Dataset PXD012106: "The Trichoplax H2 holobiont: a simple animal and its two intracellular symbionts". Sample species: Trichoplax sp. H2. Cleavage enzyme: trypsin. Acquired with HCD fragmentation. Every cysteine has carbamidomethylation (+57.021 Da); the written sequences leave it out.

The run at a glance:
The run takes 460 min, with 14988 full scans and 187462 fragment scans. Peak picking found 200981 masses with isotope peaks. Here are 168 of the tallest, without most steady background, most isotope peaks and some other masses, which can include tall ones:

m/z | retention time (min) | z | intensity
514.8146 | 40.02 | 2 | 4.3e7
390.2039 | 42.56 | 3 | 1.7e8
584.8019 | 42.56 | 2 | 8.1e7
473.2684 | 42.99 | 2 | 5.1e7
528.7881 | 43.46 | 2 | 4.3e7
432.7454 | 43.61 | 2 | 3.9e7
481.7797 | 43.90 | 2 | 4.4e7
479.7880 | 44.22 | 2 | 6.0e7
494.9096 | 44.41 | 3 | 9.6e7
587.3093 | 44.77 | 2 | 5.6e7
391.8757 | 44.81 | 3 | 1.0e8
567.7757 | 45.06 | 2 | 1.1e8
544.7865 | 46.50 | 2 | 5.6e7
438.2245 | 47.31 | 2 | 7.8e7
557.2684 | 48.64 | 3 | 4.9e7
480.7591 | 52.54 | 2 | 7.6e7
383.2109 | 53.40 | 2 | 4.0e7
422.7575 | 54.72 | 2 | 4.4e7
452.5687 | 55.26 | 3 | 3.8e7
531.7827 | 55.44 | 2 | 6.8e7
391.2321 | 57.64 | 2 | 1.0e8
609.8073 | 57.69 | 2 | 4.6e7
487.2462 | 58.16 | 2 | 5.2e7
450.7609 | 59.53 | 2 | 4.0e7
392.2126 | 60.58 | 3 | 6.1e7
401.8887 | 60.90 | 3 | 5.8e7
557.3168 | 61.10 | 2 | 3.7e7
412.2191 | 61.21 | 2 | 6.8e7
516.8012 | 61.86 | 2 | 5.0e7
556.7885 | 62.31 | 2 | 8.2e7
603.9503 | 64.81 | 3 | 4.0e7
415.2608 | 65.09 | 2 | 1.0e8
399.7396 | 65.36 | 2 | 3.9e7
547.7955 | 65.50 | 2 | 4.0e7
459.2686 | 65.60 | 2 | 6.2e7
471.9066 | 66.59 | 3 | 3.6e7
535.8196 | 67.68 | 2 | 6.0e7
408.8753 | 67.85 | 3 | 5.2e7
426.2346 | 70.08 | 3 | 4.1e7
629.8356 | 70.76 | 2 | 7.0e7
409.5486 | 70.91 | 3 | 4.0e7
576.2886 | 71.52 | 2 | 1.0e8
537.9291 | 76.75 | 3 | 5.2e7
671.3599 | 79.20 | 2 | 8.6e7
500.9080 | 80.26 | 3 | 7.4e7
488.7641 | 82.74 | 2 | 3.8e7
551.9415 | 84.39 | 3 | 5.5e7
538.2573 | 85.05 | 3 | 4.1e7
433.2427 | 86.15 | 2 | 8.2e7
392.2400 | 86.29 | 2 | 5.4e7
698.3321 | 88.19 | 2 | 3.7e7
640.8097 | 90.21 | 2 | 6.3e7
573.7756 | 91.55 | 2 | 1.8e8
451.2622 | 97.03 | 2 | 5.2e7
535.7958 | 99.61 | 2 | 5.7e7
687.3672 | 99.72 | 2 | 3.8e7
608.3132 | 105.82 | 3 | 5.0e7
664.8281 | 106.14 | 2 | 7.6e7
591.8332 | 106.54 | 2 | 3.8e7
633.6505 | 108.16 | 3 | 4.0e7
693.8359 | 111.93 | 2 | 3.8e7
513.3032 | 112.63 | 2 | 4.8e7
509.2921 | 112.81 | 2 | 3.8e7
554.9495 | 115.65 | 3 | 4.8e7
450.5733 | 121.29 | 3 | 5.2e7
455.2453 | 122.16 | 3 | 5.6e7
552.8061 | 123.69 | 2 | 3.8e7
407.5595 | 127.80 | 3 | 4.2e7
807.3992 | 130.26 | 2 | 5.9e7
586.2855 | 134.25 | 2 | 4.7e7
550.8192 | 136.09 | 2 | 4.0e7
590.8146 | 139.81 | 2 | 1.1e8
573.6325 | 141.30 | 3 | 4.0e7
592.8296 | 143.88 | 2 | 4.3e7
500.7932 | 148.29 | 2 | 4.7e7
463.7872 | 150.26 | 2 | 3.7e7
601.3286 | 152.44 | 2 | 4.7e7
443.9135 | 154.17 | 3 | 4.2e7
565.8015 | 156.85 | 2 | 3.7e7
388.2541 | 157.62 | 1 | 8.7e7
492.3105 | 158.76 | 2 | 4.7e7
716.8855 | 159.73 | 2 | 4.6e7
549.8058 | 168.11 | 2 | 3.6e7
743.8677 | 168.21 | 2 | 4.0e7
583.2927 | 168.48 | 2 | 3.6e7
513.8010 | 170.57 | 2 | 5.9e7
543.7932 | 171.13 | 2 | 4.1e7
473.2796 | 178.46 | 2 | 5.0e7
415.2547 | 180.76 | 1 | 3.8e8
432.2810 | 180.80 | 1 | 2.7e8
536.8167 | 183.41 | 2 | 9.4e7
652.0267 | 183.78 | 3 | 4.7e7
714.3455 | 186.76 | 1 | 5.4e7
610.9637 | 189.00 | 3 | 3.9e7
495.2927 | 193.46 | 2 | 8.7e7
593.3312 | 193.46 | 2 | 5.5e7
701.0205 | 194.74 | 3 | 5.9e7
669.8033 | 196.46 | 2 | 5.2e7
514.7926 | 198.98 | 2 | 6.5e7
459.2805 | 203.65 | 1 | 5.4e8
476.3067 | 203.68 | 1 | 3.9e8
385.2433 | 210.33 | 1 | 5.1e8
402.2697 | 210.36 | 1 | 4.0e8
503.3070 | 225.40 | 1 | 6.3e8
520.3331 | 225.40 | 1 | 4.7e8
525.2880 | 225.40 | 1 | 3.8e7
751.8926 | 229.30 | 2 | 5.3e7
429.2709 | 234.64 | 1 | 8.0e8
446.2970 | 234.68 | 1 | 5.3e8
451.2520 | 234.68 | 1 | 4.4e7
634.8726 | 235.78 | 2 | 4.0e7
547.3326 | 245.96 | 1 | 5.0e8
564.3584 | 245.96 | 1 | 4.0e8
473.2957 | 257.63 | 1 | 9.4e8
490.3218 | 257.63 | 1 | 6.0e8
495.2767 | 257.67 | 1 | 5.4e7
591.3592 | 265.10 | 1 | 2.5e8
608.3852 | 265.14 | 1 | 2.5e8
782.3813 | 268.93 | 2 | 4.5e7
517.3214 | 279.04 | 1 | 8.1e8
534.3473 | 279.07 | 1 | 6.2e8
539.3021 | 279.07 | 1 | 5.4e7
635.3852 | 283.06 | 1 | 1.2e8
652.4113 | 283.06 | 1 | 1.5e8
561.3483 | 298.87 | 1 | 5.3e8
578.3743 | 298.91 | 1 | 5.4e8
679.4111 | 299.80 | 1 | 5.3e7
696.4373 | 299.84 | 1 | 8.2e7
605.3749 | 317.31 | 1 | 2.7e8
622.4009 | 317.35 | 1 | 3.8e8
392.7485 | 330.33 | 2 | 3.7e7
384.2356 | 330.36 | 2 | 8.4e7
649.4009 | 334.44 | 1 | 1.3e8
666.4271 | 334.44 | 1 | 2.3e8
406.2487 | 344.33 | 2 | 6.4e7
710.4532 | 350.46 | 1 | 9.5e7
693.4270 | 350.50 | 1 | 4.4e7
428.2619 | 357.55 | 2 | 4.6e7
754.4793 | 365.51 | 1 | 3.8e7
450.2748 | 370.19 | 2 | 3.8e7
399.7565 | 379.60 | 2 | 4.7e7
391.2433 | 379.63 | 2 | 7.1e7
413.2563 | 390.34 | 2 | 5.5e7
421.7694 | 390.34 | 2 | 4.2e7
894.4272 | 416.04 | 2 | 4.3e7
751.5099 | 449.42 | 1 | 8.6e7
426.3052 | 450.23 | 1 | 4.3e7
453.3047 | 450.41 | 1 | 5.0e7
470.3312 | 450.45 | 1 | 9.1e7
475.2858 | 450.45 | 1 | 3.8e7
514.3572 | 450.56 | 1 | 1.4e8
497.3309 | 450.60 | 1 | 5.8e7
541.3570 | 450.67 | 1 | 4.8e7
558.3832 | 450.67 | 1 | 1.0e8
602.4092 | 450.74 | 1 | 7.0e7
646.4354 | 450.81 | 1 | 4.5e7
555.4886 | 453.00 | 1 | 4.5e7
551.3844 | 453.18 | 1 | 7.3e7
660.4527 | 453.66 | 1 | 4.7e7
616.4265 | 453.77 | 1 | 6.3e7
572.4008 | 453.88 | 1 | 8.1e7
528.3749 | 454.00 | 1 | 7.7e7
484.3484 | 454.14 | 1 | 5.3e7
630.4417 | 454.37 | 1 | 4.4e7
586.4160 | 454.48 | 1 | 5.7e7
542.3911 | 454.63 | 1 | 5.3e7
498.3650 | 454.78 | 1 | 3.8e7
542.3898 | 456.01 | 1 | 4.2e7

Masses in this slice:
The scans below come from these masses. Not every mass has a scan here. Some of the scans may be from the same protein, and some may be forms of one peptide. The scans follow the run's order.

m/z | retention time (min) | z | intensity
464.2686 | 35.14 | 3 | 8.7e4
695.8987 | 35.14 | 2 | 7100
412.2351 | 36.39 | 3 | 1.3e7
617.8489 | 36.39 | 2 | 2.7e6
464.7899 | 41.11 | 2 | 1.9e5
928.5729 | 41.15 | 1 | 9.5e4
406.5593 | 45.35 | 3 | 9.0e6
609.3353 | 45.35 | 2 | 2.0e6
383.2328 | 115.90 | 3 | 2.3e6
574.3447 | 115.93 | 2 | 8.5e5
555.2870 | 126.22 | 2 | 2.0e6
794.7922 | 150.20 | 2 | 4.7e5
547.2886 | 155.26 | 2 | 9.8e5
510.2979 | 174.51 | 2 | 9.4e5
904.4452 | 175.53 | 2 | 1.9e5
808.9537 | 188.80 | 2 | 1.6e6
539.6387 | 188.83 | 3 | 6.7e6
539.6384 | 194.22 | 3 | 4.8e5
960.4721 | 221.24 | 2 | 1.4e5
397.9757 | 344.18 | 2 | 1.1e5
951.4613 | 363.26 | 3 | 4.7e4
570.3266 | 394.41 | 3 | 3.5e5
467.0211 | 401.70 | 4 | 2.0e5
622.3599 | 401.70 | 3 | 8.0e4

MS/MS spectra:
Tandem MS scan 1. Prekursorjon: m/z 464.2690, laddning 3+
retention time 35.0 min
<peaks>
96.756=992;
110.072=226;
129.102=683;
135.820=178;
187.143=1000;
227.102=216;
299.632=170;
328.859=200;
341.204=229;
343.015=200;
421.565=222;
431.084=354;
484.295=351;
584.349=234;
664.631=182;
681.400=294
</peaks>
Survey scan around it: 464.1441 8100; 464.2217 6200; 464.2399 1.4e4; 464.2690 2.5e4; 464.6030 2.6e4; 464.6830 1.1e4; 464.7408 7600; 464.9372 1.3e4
Candidates, best first:
* RQAKPEPPRPSK, 90%
From: Plectin/eS10 N-terminal domain-containing protein (TRIADDRAFT_36386, B3S5Q3, Trichoplax adhaerens)
Labelled peaks:
584.349 y5
681.400 y6
341.204 y6 2+
484.295 b4
129.102 y1-H2O

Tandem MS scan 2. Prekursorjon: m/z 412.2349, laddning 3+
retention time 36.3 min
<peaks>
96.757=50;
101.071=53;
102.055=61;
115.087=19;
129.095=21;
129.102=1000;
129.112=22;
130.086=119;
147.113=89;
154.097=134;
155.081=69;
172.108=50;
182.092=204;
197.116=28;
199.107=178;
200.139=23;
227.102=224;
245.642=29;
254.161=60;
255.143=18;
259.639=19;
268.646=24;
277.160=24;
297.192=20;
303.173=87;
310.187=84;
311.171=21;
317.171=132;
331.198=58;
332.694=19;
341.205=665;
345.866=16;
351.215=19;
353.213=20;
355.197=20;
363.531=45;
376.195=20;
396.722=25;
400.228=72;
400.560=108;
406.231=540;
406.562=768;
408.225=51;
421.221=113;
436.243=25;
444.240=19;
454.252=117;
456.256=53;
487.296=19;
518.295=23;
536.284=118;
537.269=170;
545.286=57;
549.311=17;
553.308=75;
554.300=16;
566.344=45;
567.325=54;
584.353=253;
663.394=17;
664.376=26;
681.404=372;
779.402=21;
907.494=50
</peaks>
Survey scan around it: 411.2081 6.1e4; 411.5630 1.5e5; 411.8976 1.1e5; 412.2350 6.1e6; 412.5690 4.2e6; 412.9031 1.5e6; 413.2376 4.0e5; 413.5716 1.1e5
Compared with scan 1, this peptide measures about 156.10 Da lighter. The peaks in common include that scan's y5, y6 and y6 2+.
Candidates, best first:
* QAKPEPPRPSK, 99%
From: Plectin/eS10 N-terminal domain-containing protein (TRIADDRAFT_36386, B3S5Q3, Trichoplax adhaerens)
Labelled peaks:
147.113 y1
331.198 y3
487.296 y4
584.353 y5
681.404 y6
341.205 y6 2+
907.494 y8
454.252 y8 2+
303.173 y8 3+
518.295 y9 2+
554.300 b5
129.102 y1-H2O
130.086 y1-NH3
566.344 y5-H2O
567.325 y5-NH3
663.394 y6-H2O
664.376 y6-NH3
332.694 y6-NH3 2+
396.722 y7-H2O 2+
182.092 b2-H2O
310.187 b3-H2O
311.171 b3-NH3
408.225 b4-NH3
536.284 b5-H2O
537.269 b5-NH3
268.646 b5-H2O 2+
317.171 b6-H2O 2+
444.240 b8-NH3 2+
101.071 a1
172.108 a2
406.231 precursor-H2O 3+
406.562 precursor-NH3 3+
199.107 PE-CO internal
200.139 AK internal
227.102 PE internal
254.161 PR internal
297.192 AKP internal
351.215 PPR internal
355.197 KPE internal
102.055 imm E
129.112 imm R

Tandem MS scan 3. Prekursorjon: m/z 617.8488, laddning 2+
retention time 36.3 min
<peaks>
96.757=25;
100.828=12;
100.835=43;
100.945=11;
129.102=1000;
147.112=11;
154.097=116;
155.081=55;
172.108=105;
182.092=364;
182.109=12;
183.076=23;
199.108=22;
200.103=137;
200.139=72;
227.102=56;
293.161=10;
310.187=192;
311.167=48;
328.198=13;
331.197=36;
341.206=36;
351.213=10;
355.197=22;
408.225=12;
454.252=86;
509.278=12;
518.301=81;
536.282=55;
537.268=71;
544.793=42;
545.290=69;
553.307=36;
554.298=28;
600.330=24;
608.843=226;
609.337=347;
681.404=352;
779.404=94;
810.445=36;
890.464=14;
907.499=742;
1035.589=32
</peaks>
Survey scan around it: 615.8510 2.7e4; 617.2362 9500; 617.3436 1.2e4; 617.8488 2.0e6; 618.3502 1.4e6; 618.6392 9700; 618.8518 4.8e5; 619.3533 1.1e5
The same neutral mass as scan 2, at another charge and at about the same time. Recurring here: that scan's b5, y1, y3, y6, y6 2+, y8, y8 2+ and y9 2+.
Candidates, best first:
* QAKPEPPRPSK, 99%
From: Plectin/eS10 N-terminal domain-containing protein (TRIADDRAFT_36386, B3S5Q3, Trichoplax adhaerens)
Labelled peaks:
147.112 y1
331.197 y3
681.404 y6
341.206 y6 2+
810.445 y7
907.499 y8
454.252 y8 2+
1035.589 y9
518.301 y9 2+
200.103 b2
328.198 b3
554.298 b5
544.793 b10 2+
129.102 y1-H2O
890.464 y8-NH3
182.092 b2-H2O
183.076 b2-NH3
310.187 b3-H2O
408.225 b4-NH3
536.282 b5-H2O
537.268 b5-NH3
172.108 a2
608.843 precursor-H2O 2+
609.337 precursor-NH3 2+
199.108 PE-CO internal
200.139 AK internal
227.102 PE internal
351.213 PPR internal
355.197 KPE internal

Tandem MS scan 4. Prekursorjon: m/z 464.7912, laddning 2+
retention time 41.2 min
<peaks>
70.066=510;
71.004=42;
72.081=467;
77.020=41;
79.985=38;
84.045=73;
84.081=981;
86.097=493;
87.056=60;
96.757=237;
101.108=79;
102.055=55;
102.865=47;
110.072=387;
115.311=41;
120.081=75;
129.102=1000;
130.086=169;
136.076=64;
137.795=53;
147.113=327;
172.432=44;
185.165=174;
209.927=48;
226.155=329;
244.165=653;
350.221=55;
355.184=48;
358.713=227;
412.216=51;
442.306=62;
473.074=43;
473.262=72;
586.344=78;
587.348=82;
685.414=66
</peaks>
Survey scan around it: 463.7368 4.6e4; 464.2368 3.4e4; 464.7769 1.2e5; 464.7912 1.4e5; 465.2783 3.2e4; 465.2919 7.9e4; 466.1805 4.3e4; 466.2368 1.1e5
Candidates, best first:
* VLHHVVPK, 95%
From: Renin receptor (TRIADDRAFT_51292, B3RIE6, Trichoplax adhaerens)
Labelled peaks:
147.113 y1
244.165 y2
442.306 y4
358.713 y6 2+
350.221 b3
586.344 b5
685.414 b6
129.102 y1-H2O
130.086 y1-NH3
226.155 y2-H2O
185.165 a2
473.262 HHVV internal
70.066 imm P
72.081 imm V
84.081 imm K-NH3
86.097 imm L/I
101.108 imm K
110.072 imm H

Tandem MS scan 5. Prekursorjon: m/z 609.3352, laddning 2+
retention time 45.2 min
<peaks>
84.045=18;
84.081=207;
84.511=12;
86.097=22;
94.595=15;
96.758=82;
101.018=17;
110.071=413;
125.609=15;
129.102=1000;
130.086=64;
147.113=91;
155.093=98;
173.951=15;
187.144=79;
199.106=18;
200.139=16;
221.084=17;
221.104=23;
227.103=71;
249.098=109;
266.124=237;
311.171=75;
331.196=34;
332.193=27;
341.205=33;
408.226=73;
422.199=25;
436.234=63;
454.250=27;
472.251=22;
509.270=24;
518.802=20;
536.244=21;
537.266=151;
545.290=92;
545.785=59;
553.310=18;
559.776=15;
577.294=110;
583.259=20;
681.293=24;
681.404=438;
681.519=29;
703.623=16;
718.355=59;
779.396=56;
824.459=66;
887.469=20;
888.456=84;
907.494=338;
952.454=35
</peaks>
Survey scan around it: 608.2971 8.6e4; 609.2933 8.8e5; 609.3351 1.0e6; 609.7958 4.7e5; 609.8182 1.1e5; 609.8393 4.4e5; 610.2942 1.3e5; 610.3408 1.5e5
Against scan 2, this peptide measures about 17.03 Da lighter. Shared peaks include that scan's y1, y3, y6, y6 2+, y8 and y8 2+. Moved by the same mass: that scan's b5 to 537.266.
Candidates, best first:
* [Gln->pyro-Glu]-QAKPEPPRPSK, 99%
From: Plectin/eS10 N-terminal domain-containing protein (TRIADDRAFT_36386, B3S5Q3, Trichoplax adhaerens)
Labelled peaks:
147.113 y1
331.196 y3
681.404 y6
341.205 y6 2+
907.494 y8
454.250 y8 2+
311.171 b3
408.226 b4
537.266 b5
887.469 b8
129.102 y1-H2O
130.086 y1-NH3
84.045 a1
509.270 a5
84.081 imm K-NH3

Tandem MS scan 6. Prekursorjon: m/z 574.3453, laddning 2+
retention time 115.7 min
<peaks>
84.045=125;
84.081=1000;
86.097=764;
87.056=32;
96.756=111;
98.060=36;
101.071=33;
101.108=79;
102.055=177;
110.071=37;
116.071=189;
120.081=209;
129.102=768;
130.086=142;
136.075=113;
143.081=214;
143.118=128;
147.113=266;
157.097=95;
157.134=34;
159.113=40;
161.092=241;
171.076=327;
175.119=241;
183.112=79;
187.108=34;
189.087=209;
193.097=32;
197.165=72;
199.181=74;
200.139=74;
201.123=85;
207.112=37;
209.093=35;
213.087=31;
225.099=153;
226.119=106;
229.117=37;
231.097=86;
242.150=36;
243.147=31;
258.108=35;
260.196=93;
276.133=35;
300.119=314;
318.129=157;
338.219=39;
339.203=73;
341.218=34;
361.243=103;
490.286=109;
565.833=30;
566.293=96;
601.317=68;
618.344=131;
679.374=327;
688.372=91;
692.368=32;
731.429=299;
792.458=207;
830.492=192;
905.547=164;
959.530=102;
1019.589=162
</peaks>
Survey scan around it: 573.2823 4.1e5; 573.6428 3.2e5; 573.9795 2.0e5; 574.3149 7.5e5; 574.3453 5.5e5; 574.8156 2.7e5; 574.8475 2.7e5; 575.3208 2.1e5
Candidates, best first:
* KNLILVYER, 99%
From: Plectin/eS10 N-terminal domain-containing protein (TRIADDRAFT_36386, B3S5Q3, Trichoplax adhaerens)
Labelled peaks:
175.119 y1
566.293 y4
679.374 y5
792.458 y6
905.547 y7
1019.589 y8
243.147 b2
226.119 b2-NH3
338.219 b3-H2O
339.203 b3-NH3
101.108 a1
565.833 precursor-NH3 2+
341.218 NLI internal
84.045 imm E-H2O
84.081 imm K-NH3
86.097 imm L/I
87.056 imm N
102.055 imm E
136.075 imm Y

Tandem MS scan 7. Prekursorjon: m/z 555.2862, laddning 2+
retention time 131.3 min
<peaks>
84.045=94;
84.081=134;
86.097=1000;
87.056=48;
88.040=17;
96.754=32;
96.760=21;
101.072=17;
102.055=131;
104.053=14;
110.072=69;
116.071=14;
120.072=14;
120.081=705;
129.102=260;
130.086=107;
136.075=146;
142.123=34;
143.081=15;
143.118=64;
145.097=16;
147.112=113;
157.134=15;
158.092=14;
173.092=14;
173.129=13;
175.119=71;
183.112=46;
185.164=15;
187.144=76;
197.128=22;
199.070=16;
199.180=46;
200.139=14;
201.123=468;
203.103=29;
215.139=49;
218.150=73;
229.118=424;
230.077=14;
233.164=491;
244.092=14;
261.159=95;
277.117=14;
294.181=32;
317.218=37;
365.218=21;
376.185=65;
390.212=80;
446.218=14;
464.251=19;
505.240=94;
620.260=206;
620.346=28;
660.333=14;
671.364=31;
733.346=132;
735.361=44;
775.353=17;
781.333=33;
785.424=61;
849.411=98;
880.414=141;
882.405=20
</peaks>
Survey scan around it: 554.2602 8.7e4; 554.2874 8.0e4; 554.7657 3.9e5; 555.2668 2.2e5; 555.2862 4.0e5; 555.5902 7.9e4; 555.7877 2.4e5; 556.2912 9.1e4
Candidates, best first:
* LFNDGVM[Oxidation]VAK, 99%
From: Plectin/eS10 N-terminal domain-containing protein (TRIADDRAFT_36386, B3S5Q3, Trichoplax adhaerens)
Labelled peaks:
147.112 y1
218.150 y2
317.218 y3
464.251 y4
620.346 y6
735.361 y7
849.411 y8
261.159 b2
129.102 y1-H2O
130.086 y1-NH3
200.139 y2-H2O
201.123 y2-NH3
775.353 b7-H2O
233.164 a2
230.077 ND internal
84.081 imm K-NH3
86.097 imm L/I
87.056 imm N
88.040 imm D
104.053 imm M
120.081 imm F

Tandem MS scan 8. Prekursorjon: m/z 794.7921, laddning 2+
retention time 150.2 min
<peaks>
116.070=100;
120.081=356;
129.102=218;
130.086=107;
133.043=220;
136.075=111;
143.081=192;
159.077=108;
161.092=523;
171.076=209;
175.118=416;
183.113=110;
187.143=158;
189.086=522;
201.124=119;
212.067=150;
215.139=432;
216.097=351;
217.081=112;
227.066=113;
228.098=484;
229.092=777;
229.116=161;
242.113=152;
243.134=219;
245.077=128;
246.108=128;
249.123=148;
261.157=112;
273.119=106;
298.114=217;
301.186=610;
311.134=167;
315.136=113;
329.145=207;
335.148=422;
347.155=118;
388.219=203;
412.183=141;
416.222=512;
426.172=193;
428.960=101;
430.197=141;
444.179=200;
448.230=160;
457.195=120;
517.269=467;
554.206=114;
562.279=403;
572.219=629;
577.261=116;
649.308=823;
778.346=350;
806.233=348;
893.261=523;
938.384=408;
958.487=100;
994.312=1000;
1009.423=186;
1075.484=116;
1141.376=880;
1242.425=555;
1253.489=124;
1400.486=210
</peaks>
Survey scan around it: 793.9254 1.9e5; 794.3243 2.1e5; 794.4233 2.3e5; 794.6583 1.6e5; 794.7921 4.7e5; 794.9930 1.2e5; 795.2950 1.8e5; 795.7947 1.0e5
Candidates, best first: none found
A peptide near this m/z would explain some peaks: NNSQPTEEDIEDACESNLCR (3+), giving y1 175.118, b2 229.092, y2 335.148, y4 562.279, y5 649.308, y6 778.346, y7 938.384, y8 1009.423, y10 1253.489

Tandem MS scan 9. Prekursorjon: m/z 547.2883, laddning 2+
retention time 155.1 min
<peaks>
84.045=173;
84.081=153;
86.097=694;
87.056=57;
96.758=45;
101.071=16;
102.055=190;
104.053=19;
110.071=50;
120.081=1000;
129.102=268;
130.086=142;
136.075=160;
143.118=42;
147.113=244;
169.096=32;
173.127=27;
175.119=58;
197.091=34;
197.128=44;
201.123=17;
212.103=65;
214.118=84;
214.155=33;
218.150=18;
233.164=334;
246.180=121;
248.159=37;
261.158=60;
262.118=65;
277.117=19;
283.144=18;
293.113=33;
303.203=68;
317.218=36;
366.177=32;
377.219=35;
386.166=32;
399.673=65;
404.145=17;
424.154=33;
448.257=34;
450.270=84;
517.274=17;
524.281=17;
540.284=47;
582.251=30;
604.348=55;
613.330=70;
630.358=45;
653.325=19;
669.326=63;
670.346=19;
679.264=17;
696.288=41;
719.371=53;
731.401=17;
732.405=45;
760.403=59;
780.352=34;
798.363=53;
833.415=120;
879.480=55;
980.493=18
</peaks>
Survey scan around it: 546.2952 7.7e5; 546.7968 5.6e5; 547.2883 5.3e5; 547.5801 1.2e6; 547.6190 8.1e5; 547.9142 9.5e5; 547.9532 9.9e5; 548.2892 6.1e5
Against scan 7, this peptide measures about 16.00 Da lighter. Shared peaks include that scan's b2, y1, y2 and y3. Shifted by that mass: that scan's y4 to 448.257, y6 to 604.348, y7 to 719.371, y8 to 833.415.
Candidates, best first:
* LFNDGVMVAK, 99%
From: Plectin/eS10 N-terminal domain-containing protein (TRIADDRAFT_36386, B3S5Q3, Trichoplax adhaerens)
Labelled peaks:
147.113 y1
218.150 y2
317.218 y3
448.257 y4
604.348 y6
719.371 y7
833.415 y8
980.493 y9
261.158 b2
129.102 y1-H2O
130.086 y1-NH3
201.123 y2-NH3
233.164 a2
262.118 FN internal
386.166 NDGV internal
84.081 imm K-NH3
86.097 imm L/I
87.056 imm N
104.053 imm M
120.081 imm F
Looks chimeric with: QLKGNEPNFYFGVK (3+), giving y2 246.180, y3 303.203, y4 450.270, y5 613.330, y6 760.403

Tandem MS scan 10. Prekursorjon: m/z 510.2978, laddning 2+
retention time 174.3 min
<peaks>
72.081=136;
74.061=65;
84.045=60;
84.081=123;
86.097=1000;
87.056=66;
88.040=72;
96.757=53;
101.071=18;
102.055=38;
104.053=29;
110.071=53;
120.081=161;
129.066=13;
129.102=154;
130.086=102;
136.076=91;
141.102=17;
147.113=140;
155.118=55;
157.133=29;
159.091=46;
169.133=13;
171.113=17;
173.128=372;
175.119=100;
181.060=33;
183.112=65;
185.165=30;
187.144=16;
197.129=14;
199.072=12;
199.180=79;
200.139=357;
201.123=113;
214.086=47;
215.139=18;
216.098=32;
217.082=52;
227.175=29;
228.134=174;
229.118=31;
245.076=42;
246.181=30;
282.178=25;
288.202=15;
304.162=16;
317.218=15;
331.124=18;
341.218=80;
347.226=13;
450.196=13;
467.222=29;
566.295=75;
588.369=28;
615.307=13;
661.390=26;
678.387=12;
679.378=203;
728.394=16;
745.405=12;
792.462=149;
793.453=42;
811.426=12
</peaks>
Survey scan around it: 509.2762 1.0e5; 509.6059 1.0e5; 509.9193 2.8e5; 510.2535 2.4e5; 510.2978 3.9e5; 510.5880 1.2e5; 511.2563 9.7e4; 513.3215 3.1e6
Relative to scan 6, the neutral mass is about 128.09 Da lighter. Recurring here: that scan's y1, y4, y5 and y6.
Candidates, best first:
* NLILVYER, 90%
From: Plectin/eS10 N-terminal domain-containing protein (TRIADDRAFT_36386, B3S5Q3, Trichoplax adhaerens)
Labelled peaks:
175.119 y1
304.162 y2
467.222 y3
566.295 y4
679.378 y5
792.462 y6
228.134 b2
341.218 b3
450.196 y3-NH3
87.056 a1
200.139 a2
199.180 LI-CO internal
227.175 LI internal
72.081 imm V
84.045 imm E-H2O
86.097 imm L/I
102.055 imm E
136.076 imm Y

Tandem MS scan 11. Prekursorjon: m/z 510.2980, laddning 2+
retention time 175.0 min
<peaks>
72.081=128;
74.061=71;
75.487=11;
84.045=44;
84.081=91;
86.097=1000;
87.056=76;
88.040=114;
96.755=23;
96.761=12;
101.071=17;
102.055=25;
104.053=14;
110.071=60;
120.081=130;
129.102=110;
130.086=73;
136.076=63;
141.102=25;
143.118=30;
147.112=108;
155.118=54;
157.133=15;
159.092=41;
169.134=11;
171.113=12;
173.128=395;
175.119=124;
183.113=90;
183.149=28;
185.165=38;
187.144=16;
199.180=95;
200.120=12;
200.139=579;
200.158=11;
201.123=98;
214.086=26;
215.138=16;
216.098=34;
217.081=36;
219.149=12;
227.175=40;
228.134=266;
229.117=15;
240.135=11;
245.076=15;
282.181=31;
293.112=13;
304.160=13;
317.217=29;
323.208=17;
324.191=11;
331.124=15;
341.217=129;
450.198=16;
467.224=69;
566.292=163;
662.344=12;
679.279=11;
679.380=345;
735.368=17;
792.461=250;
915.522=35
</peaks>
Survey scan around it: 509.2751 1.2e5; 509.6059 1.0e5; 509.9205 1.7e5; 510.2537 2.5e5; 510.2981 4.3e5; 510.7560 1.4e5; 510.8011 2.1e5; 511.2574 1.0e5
The same precursor as scan 10. Recurring here: scan 10's b2, b3, y1, y2, y3, y4, y5 and y6.
Candidates, best first:
* NLILVYER, 95%
From: Plectin/eS10 N-terminal domain-containing protein (TRIADDRAFT_36386, B3S5Q3, Trichoplax adhaerens)
Labelled peaks:
175.119 y1
304.160 y2
467.224 y3
566.292 y4
679.380 y5
792.461 y6
228.134 b2
341.217 b3
450.198 y3-NH3
662.344 y5-NH3
323.208 b3-H2O
324.191 b3-NH3
87.056 a1
200.139 a2
199.180 LI-CO internal
227.175 LI internal
293.112 YE internal
72.081 imm V
84.045 imm E-H2O
86.097 imm L/I
102.055 imm E
136.076 imm Y

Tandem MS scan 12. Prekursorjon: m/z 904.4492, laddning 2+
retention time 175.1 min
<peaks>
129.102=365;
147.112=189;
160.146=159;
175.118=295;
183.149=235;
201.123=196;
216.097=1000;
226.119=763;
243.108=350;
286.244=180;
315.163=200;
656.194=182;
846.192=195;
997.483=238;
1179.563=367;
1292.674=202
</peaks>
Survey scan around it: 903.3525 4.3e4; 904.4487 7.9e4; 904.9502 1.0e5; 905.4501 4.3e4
Candidates, best first: unassigned

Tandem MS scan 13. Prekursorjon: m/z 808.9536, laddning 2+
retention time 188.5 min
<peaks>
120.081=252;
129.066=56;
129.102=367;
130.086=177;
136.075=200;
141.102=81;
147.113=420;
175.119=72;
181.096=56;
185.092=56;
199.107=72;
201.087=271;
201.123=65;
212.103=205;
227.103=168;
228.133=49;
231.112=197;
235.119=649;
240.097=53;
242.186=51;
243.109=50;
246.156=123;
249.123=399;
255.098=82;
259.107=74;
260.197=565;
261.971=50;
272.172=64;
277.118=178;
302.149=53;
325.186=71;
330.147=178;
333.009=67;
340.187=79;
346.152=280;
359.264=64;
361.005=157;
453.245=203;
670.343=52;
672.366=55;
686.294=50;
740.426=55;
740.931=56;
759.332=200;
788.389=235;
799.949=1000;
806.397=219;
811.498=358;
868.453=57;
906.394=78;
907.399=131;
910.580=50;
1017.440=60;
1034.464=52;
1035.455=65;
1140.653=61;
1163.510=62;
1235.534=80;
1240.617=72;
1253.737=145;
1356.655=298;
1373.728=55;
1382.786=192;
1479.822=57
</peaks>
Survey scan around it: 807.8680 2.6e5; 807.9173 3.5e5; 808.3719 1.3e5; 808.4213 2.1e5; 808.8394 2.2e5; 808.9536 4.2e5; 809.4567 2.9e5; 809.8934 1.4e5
Candidates, best first:
* HPELETVPNLQVIK, 99%
From: Plectin/eS10 N-terminal domain-containing protein (TRIADDRAFT_36386, B3S5Q3, Trichoplax adhaerens)
Labelled peaks:
147.113 y1
260.197 y2
359.264 y3
811.498 y7
910.580 y8
1140.653 y10
1253.737 y11
1382.786 y12
1479.822 y13
740.426 y13 2+
235.119 b2
806.397 b7
129.102 y1-H2O
130.086 y1-NH3
242.186 y2-H2O
346.152 b3-H2O
788.389 b7-H2O
1240.617 b11-H2O
670.343 b12-H2O 2+
799.949 precursor-H2O 2+
199.107 PE-CO internal
201.123 TV internal
212.103 PN internal
227.103 PE internal
228.133 NL internal
325.186 PNL internal
340.187 PEL internal
453.245 PNLQ internal
740.931 y13 2+ 13C

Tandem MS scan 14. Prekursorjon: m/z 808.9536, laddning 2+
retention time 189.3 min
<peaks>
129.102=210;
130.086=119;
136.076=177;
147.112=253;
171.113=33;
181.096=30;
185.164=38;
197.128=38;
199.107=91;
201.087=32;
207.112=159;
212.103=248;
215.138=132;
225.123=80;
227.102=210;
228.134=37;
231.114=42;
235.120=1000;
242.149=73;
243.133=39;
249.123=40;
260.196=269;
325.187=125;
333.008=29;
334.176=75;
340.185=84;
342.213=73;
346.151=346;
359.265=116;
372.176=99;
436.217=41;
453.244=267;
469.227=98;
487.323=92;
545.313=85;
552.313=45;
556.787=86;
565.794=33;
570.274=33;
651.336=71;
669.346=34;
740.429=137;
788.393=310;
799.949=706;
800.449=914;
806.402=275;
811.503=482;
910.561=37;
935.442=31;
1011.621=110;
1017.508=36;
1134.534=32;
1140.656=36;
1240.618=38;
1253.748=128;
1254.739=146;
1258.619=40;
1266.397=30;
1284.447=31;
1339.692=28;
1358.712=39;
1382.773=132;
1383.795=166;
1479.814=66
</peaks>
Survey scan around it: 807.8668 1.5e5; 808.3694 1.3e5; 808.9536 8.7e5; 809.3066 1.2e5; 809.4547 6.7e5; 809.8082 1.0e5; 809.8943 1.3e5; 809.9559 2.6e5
The same precursor as scan 13. The peaks in common include scan 13's y3, y7, y8, y10, y11, y12, y13 and y13 2+.
Candidates, best first:
* HPELETVPNLQVIK, 99%
From: Plectin/eS10 N-terminal domain-containing protein (TRIADDRAFT_36386, B3S5Q3, Trichoplax adhaerens)
Labelled peaks:
147.112 y1
260.196 y2
359.265 y3
487.323 y4
811.503 y7
910.561 y8
1011.621 y9
1140.656 y10
1253.748 y11
1382.773 y12
1479.814 y13
740.429 y13 2+
235.120 b2
806.402 b7
1017.508 b9
565.794 b10 2+
1258.619 b11
129.102 y1-H2O
130.086 y1-NH3
346.151 b3-H2O
788.393 b7-H2O
556.787 b10-H2O 2+
1240.618 b11-H2O
1339.692 b12-H2O
799.949 precursor-H2O 2+
800.449 precursor-NH3 2+
197.128 VP internal
199.107 PE-CO internal
212.103 PN internal
215.138 EL-CO internal
225.123 EL-H2O internal
227.102 PE internal
228.134 NL internal
242.149 LQ internal
243.133 EL internal
325.187 PNL internal
340.185 PEL internal
372.176 ELE internal
453.244 PNLQ internal
469.227 PELE internal
552.313 PNLQV internal
570.274 PELET internal
669.346 PELETV internal

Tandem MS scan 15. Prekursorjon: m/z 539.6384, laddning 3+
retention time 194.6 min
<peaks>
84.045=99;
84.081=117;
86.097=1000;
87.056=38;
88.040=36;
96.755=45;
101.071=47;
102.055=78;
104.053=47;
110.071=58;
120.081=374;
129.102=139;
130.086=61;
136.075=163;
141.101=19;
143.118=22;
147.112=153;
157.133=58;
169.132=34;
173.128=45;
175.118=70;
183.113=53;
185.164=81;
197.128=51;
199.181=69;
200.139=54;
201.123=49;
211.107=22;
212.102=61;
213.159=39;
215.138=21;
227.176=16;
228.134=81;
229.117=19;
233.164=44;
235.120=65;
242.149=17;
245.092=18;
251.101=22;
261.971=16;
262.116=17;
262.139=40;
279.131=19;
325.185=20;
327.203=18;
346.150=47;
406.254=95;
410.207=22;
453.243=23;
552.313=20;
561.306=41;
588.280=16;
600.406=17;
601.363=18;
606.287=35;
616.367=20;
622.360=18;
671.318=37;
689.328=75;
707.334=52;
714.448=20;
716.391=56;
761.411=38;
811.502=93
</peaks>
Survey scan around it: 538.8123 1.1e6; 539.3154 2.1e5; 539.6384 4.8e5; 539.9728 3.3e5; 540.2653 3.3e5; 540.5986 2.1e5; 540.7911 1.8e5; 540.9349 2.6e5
The same neutral mass as scan 13, in a different charge state, but 6 min later. Shared peaks include scan 13's b2, y1 and y7.
Candidates, best first:
* HPELETVPNLQVIK, 99%
From: Plectin/eS10 N-terminal domain-containing protein (TRIADDRAFT_36386, B3S5Q3, Trichoplax adhaerens)
Labelled peaks:
147.112 y1
600.406 y5
714.448 y6
811.502 y7
406.254 y7 2+
235.120 b2
606.287 b5
707.334 b6
129.102 y1-H2O
130.086 y1-NH3
346.150 b3-H2O
588.280 b5-H2O
689.328 b6-H2O
169.132 VP-CO internal
173.128 TV-CO internal
183.113 TV-H2O internal
185.164 VI-CO internal
197.128 VP internal
200.139 NL-CO internal
201.123 TV internal
212.102 PN internal
213.159 VI internal
228.134 NL internal
242.149 LQ internal
325.185 PNL internal
453.243 PNLQ internal
552.313 PNLQV internal
84.045 imm E-H2O
84.081 imm K-NH3
86.097 imm L/I
87.056 imm N
101.071 imm Q
102.055 imm E
110.071 imm H

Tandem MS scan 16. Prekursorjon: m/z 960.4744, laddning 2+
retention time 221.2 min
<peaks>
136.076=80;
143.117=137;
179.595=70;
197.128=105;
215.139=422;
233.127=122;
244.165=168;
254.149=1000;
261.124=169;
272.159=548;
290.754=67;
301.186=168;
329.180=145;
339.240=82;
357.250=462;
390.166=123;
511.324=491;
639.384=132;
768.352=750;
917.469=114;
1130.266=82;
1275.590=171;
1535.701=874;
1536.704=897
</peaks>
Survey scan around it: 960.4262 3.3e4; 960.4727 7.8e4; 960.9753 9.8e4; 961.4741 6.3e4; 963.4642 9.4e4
Candidates, best first:
* LTGIPYENDYDQPLGPK, 99%
From: GST C-terminal domain-containing protein (TRIADDRAFT_18286, B3RJS2, Trichoplax adhaerens)
Labelled peaks:
244.165 y2
301.186 y3
511.324 y5
639.384 y6
917.469 y8
1275.590 y11
1535.701 y13
768.352 y13 2+
215.139 b2
272.159 b3
197.128 b2-H2O
254.149 b3-H2O
233.127 PY-CO internal
261.124 PY internal
390.166 PYE internal
136.076 imm Y
1536.704 y13 13C

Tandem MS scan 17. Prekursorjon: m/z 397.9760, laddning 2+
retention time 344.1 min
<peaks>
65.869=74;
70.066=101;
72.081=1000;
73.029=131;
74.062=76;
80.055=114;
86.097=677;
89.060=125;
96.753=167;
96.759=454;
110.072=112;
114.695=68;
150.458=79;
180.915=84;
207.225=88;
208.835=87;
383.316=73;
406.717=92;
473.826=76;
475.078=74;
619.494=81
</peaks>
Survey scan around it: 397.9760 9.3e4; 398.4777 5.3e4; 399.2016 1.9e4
Candidates, best first: none found

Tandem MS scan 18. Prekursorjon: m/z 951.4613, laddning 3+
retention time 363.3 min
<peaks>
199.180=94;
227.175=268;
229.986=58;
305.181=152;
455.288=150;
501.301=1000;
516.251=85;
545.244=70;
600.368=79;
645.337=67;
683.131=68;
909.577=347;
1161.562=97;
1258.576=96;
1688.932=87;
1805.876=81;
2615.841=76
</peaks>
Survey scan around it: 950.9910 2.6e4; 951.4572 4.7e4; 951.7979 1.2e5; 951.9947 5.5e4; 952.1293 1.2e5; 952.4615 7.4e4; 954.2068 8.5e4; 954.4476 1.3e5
Candidates, best first: not identified

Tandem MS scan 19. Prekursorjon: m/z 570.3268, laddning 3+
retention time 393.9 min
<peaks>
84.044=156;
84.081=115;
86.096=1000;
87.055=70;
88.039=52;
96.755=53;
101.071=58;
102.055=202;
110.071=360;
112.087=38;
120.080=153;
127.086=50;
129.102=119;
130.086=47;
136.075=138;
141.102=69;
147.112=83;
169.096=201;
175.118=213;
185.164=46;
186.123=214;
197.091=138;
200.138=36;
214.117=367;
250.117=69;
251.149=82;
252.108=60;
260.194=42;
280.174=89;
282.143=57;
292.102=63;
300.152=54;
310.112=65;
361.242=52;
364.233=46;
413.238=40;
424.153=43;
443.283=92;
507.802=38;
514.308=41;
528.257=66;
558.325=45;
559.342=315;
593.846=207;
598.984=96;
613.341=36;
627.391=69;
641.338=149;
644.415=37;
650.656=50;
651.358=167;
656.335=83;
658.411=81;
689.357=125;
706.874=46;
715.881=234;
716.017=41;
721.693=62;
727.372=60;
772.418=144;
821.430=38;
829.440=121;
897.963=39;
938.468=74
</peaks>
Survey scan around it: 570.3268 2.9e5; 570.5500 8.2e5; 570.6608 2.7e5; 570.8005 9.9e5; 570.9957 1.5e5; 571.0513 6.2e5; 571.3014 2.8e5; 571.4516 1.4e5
Candidates, best first:
* NYLHLPAEIVPTTLK, 99%
From: Plectin/eS10 N-terminal domain-containing protein (TRIADDRAFT_36386, B3S5Q3, Trichoplax adhaerens)
Labelled peaks:
147.112 y1
260.194 y2
361.242 y3
559.342 y5
280.174 y5 2+
658.411 y6
528.257 b4
641.338 b5
938.468 b8
129.102 y1-H2O
130.086 y1-NH3
87.055 a1
250.117 a2
613.341 a5
282.143 PTT-H2O internal
300.152 PTT internal
364.233 LHL internal
413.238 AEIV internal
84.044 imm E-H2O
84.081 imm K-NH3
86.096 imm L/I
102.055 imm E
110.071 imm H
136.075 imm Y

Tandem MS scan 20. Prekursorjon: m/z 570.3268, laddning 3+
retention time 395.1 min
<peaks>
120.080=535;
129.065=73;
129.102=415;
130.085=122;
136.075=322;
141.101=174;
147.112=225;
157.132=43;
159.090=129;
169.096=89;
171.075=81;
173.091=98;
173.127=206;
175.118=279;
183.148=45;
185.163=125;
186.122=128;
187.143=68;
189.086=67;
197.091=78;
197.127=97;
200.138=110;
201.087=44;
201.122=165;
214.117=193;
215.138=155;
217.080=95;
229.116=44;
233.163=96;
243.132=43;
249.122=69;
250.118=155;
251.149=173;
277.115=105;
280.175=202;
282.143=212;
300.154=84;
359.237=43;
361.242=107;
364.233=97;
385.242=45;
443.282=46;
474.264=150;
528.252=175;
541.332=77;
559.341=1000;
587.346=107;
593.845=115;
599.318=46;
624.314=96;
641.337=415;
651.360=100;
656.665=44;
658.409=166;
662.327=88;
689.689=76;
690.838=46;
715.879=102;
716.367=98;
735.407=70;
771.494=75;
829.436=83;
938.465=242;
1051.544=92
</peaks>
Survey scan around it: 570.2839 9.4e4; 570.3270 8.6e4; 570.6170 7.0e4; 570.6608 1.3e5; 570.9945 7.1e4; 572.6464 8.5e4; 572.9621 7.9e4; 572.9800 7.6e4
Same precursor as scan 19. Recurring here: that scan's b4, b5, b8, y1, y3, y5, y5 2+ and y6.
Candidates, best first:
* NYLHLPAEIVPTTLK, 99%
From: Plectin/eS10 N-terminal domain-containing protein (TRIADDRAFT_36386, B3S5Q3, Trichoplax adhaerens)
Labelled peaks:
147.112 y1
361.242 y3
559.341 y5
280.175 y5 2+
658.409 y6
771.494 y7
528.252 b4
641.337 b5
938.465 b8
1051.544 b9
129.102 y1-H2O
130.085 y1-NH3
541.332 y5-H2O
624.314 b5-NH3
250.118 a2
282.143 PTT-H2O internal
300.154 PTT internal
364.233 LHL internal
136.075 imm Y

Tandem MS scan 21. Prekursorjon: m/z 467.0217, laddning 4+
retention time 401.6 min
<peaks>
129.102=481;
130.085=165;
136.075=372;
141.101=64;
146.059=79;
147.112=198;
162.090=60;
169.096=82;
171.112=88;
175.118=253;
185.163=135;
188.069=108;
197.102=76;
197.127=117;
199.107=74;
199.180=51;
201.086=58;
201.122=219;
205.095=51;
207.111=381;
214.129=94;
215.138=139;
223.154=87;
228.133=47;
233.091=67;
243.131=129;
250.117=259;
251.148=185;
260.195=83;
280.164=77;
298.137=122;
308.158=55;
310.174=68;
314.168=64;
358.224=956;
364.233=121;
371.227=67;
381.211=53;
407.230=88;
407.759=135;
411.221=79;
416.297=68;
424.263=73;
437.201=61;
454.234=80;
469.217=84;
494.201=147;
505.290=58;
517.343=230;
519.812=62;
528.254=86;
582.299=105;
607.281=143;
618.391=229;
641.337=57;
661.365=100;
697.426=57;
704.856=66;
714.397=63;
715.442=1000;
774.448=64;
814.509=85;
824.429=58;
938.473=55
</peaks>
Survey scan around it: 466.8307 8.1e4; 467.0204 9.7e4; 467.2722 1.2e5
Relative to scan 19, the neutral mass is about 156.10 Da heavier. Shared peaks include that scan's b4, b5 and b8. Shifted by that mass, divided by the ion's charge: that scan's y2 to 416.297 (y3 here), y3 to 517.343 (y4 here), y5 to 715.442 (y6 here), y5 2+ to 358.224 (y6 2+ here), y6 to 814.509 (y7 here).
Candidates, best first:
* NYLHLPAEIVPTTLKR, 99%
From: Plectin/eS10 N-terminal domain-containing protein (TRIADDRAFT_36386, B3S5Q3, Trichoplax adhaerens)
Labelled peaks:
175.118 y1
416.297 y3
517.343 y4
618.391 y5
715.442 y6
358.224 y6 2+
814.509 y7
407.759 y7 2+
528.254 b4
641.337 b5
938.473 b8
697.426 y6-H2O
519.812 y9-H2O 2+
250.117 a2
141.101 PA-CO internal
169.096 PA internal
171.112 PT-CO internal
197.127 VP internal
199.107 PT internal
201.086 AE internal
215.138 TL internal
223.154 LH-CO internal
243.131 EI internal
251.148 LH internal
298.137 PAE internal
314.168 AEI internal
364.233 LHL internal
411.221 LPAE internal
136.075 imm Y

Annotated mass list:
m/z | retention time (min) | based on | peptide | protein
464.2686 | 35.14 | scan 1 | RQAKPEPPRPSK | Plectin/eS10 N-terminal domain-containing protein (B3S5Q3)
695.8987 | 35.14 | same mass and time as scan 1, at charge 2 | RQAKPEPPRPSK | Plectin/eS10 N-terminal domain-containing protein (B3S5Q3)
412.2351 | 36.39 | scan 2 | QAKPEPPRPSK | Plectin/eS10 N-terminal domain-containing protein (B3S5Q3)
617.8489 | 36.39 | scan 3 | QAKPEPPRPSK | Plectin/eS10 N-terminal domain-containing protein (B3S5Q3)
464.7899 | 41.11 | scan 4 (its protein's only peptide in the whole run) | VLHHVVPK | Renin receptor (B3RIE6) (rests on one peptide)
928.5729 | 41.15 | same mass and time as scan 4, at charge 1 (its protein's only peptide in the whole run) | VLHHVVPK | Renin receptor (B3RIE6) (rests on one peptide)
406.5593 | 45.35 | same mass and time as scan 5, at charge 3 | [Gln->pyro-Glu]-QAKPEPPRPSK | Plectin/eS10 N-terminal domain-containing protein (B3S5Q3)
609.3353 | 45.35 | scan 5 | [Gln->pyro-Glu]-QAKPEPPRPSK | Plectin/eS10 N-terminal domain-containing protein (B3S5Q3)
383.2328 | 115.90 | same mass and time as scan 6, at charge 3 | KNLILVYER | Plectin/eS10 N-terminal domain-containing protein (B3S5Q3)
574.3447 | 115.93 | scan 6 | KNLILVYER | Plectin/eS10 N-terminal domain-containing protein (B3S5Q3)
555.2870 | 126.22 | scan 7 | LFNDGVM[Oxidation]VAK | Plectin/eS10 N-terminal domain-containing protein (B3S5Q3)
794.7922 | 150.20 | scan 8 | unknown | -
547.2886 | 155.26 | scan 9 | LFNDGVMVAK | Plectin/eS10 N-terminal domain-containing protein (B3S5Q3)
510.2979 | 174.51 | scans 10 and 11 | NLILVYER | Plectin/eS10 N-terminal domain-containing protein (B3S5Q3)
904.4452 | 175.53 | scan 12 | unknown | -
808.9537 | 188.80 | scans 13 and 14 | HPELETVPNLQVIK | Plectin/eS10 N-terminal domain-containing protein (B3S5Q3)
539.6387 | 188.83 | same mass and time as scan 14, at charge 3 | HPELETVPNLQVIK | Plectin/eS10 N-terminal domain-containing protein (B3S5Q3)
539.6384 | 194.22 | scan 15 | HPELETVPNLQVIK | Plectin/eS10 N-terminal domain-containing protein (B3S5Q3)
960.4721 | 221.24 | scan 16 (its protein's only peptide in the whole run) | LTGIPYENDYDQPLGPK | GST C-terminal domain-containing protein (B3RJS2) (rests on one peptide)
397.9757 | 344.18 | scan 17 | unknown | -
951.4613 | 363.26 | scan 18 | unknown | -
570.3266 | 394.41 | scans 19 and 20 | NYLHLPAEIVPTTLK | Plectin/eS10 N-terminal domain-containing protein (B3S5Q3)
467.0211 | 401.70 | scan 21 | NYLHLPAEIVPTTLKR | Plectin/eS10 N-terminal domain-containing protein (B3S5Q3)
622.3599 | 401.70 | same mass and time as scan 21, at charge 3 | NYLHLPAEIVPTTLKR | Plectin/eS10 N-terminal domain-containing protein (B3S5Q3)

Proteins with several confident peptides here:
- Scans 1, 2, 3, 5, 6, 7, 9, 10, 11, 13, 14, 15, 19, 20 and 21: 8 peptides of Plectin/eS10 N-terminal domain-containing protein (TRIADDRAFT_36386, B3S5Q3, Trichoplax adhaerens). These scans cover residues 6-24, 32-45 and 79-105 of its 161 residues.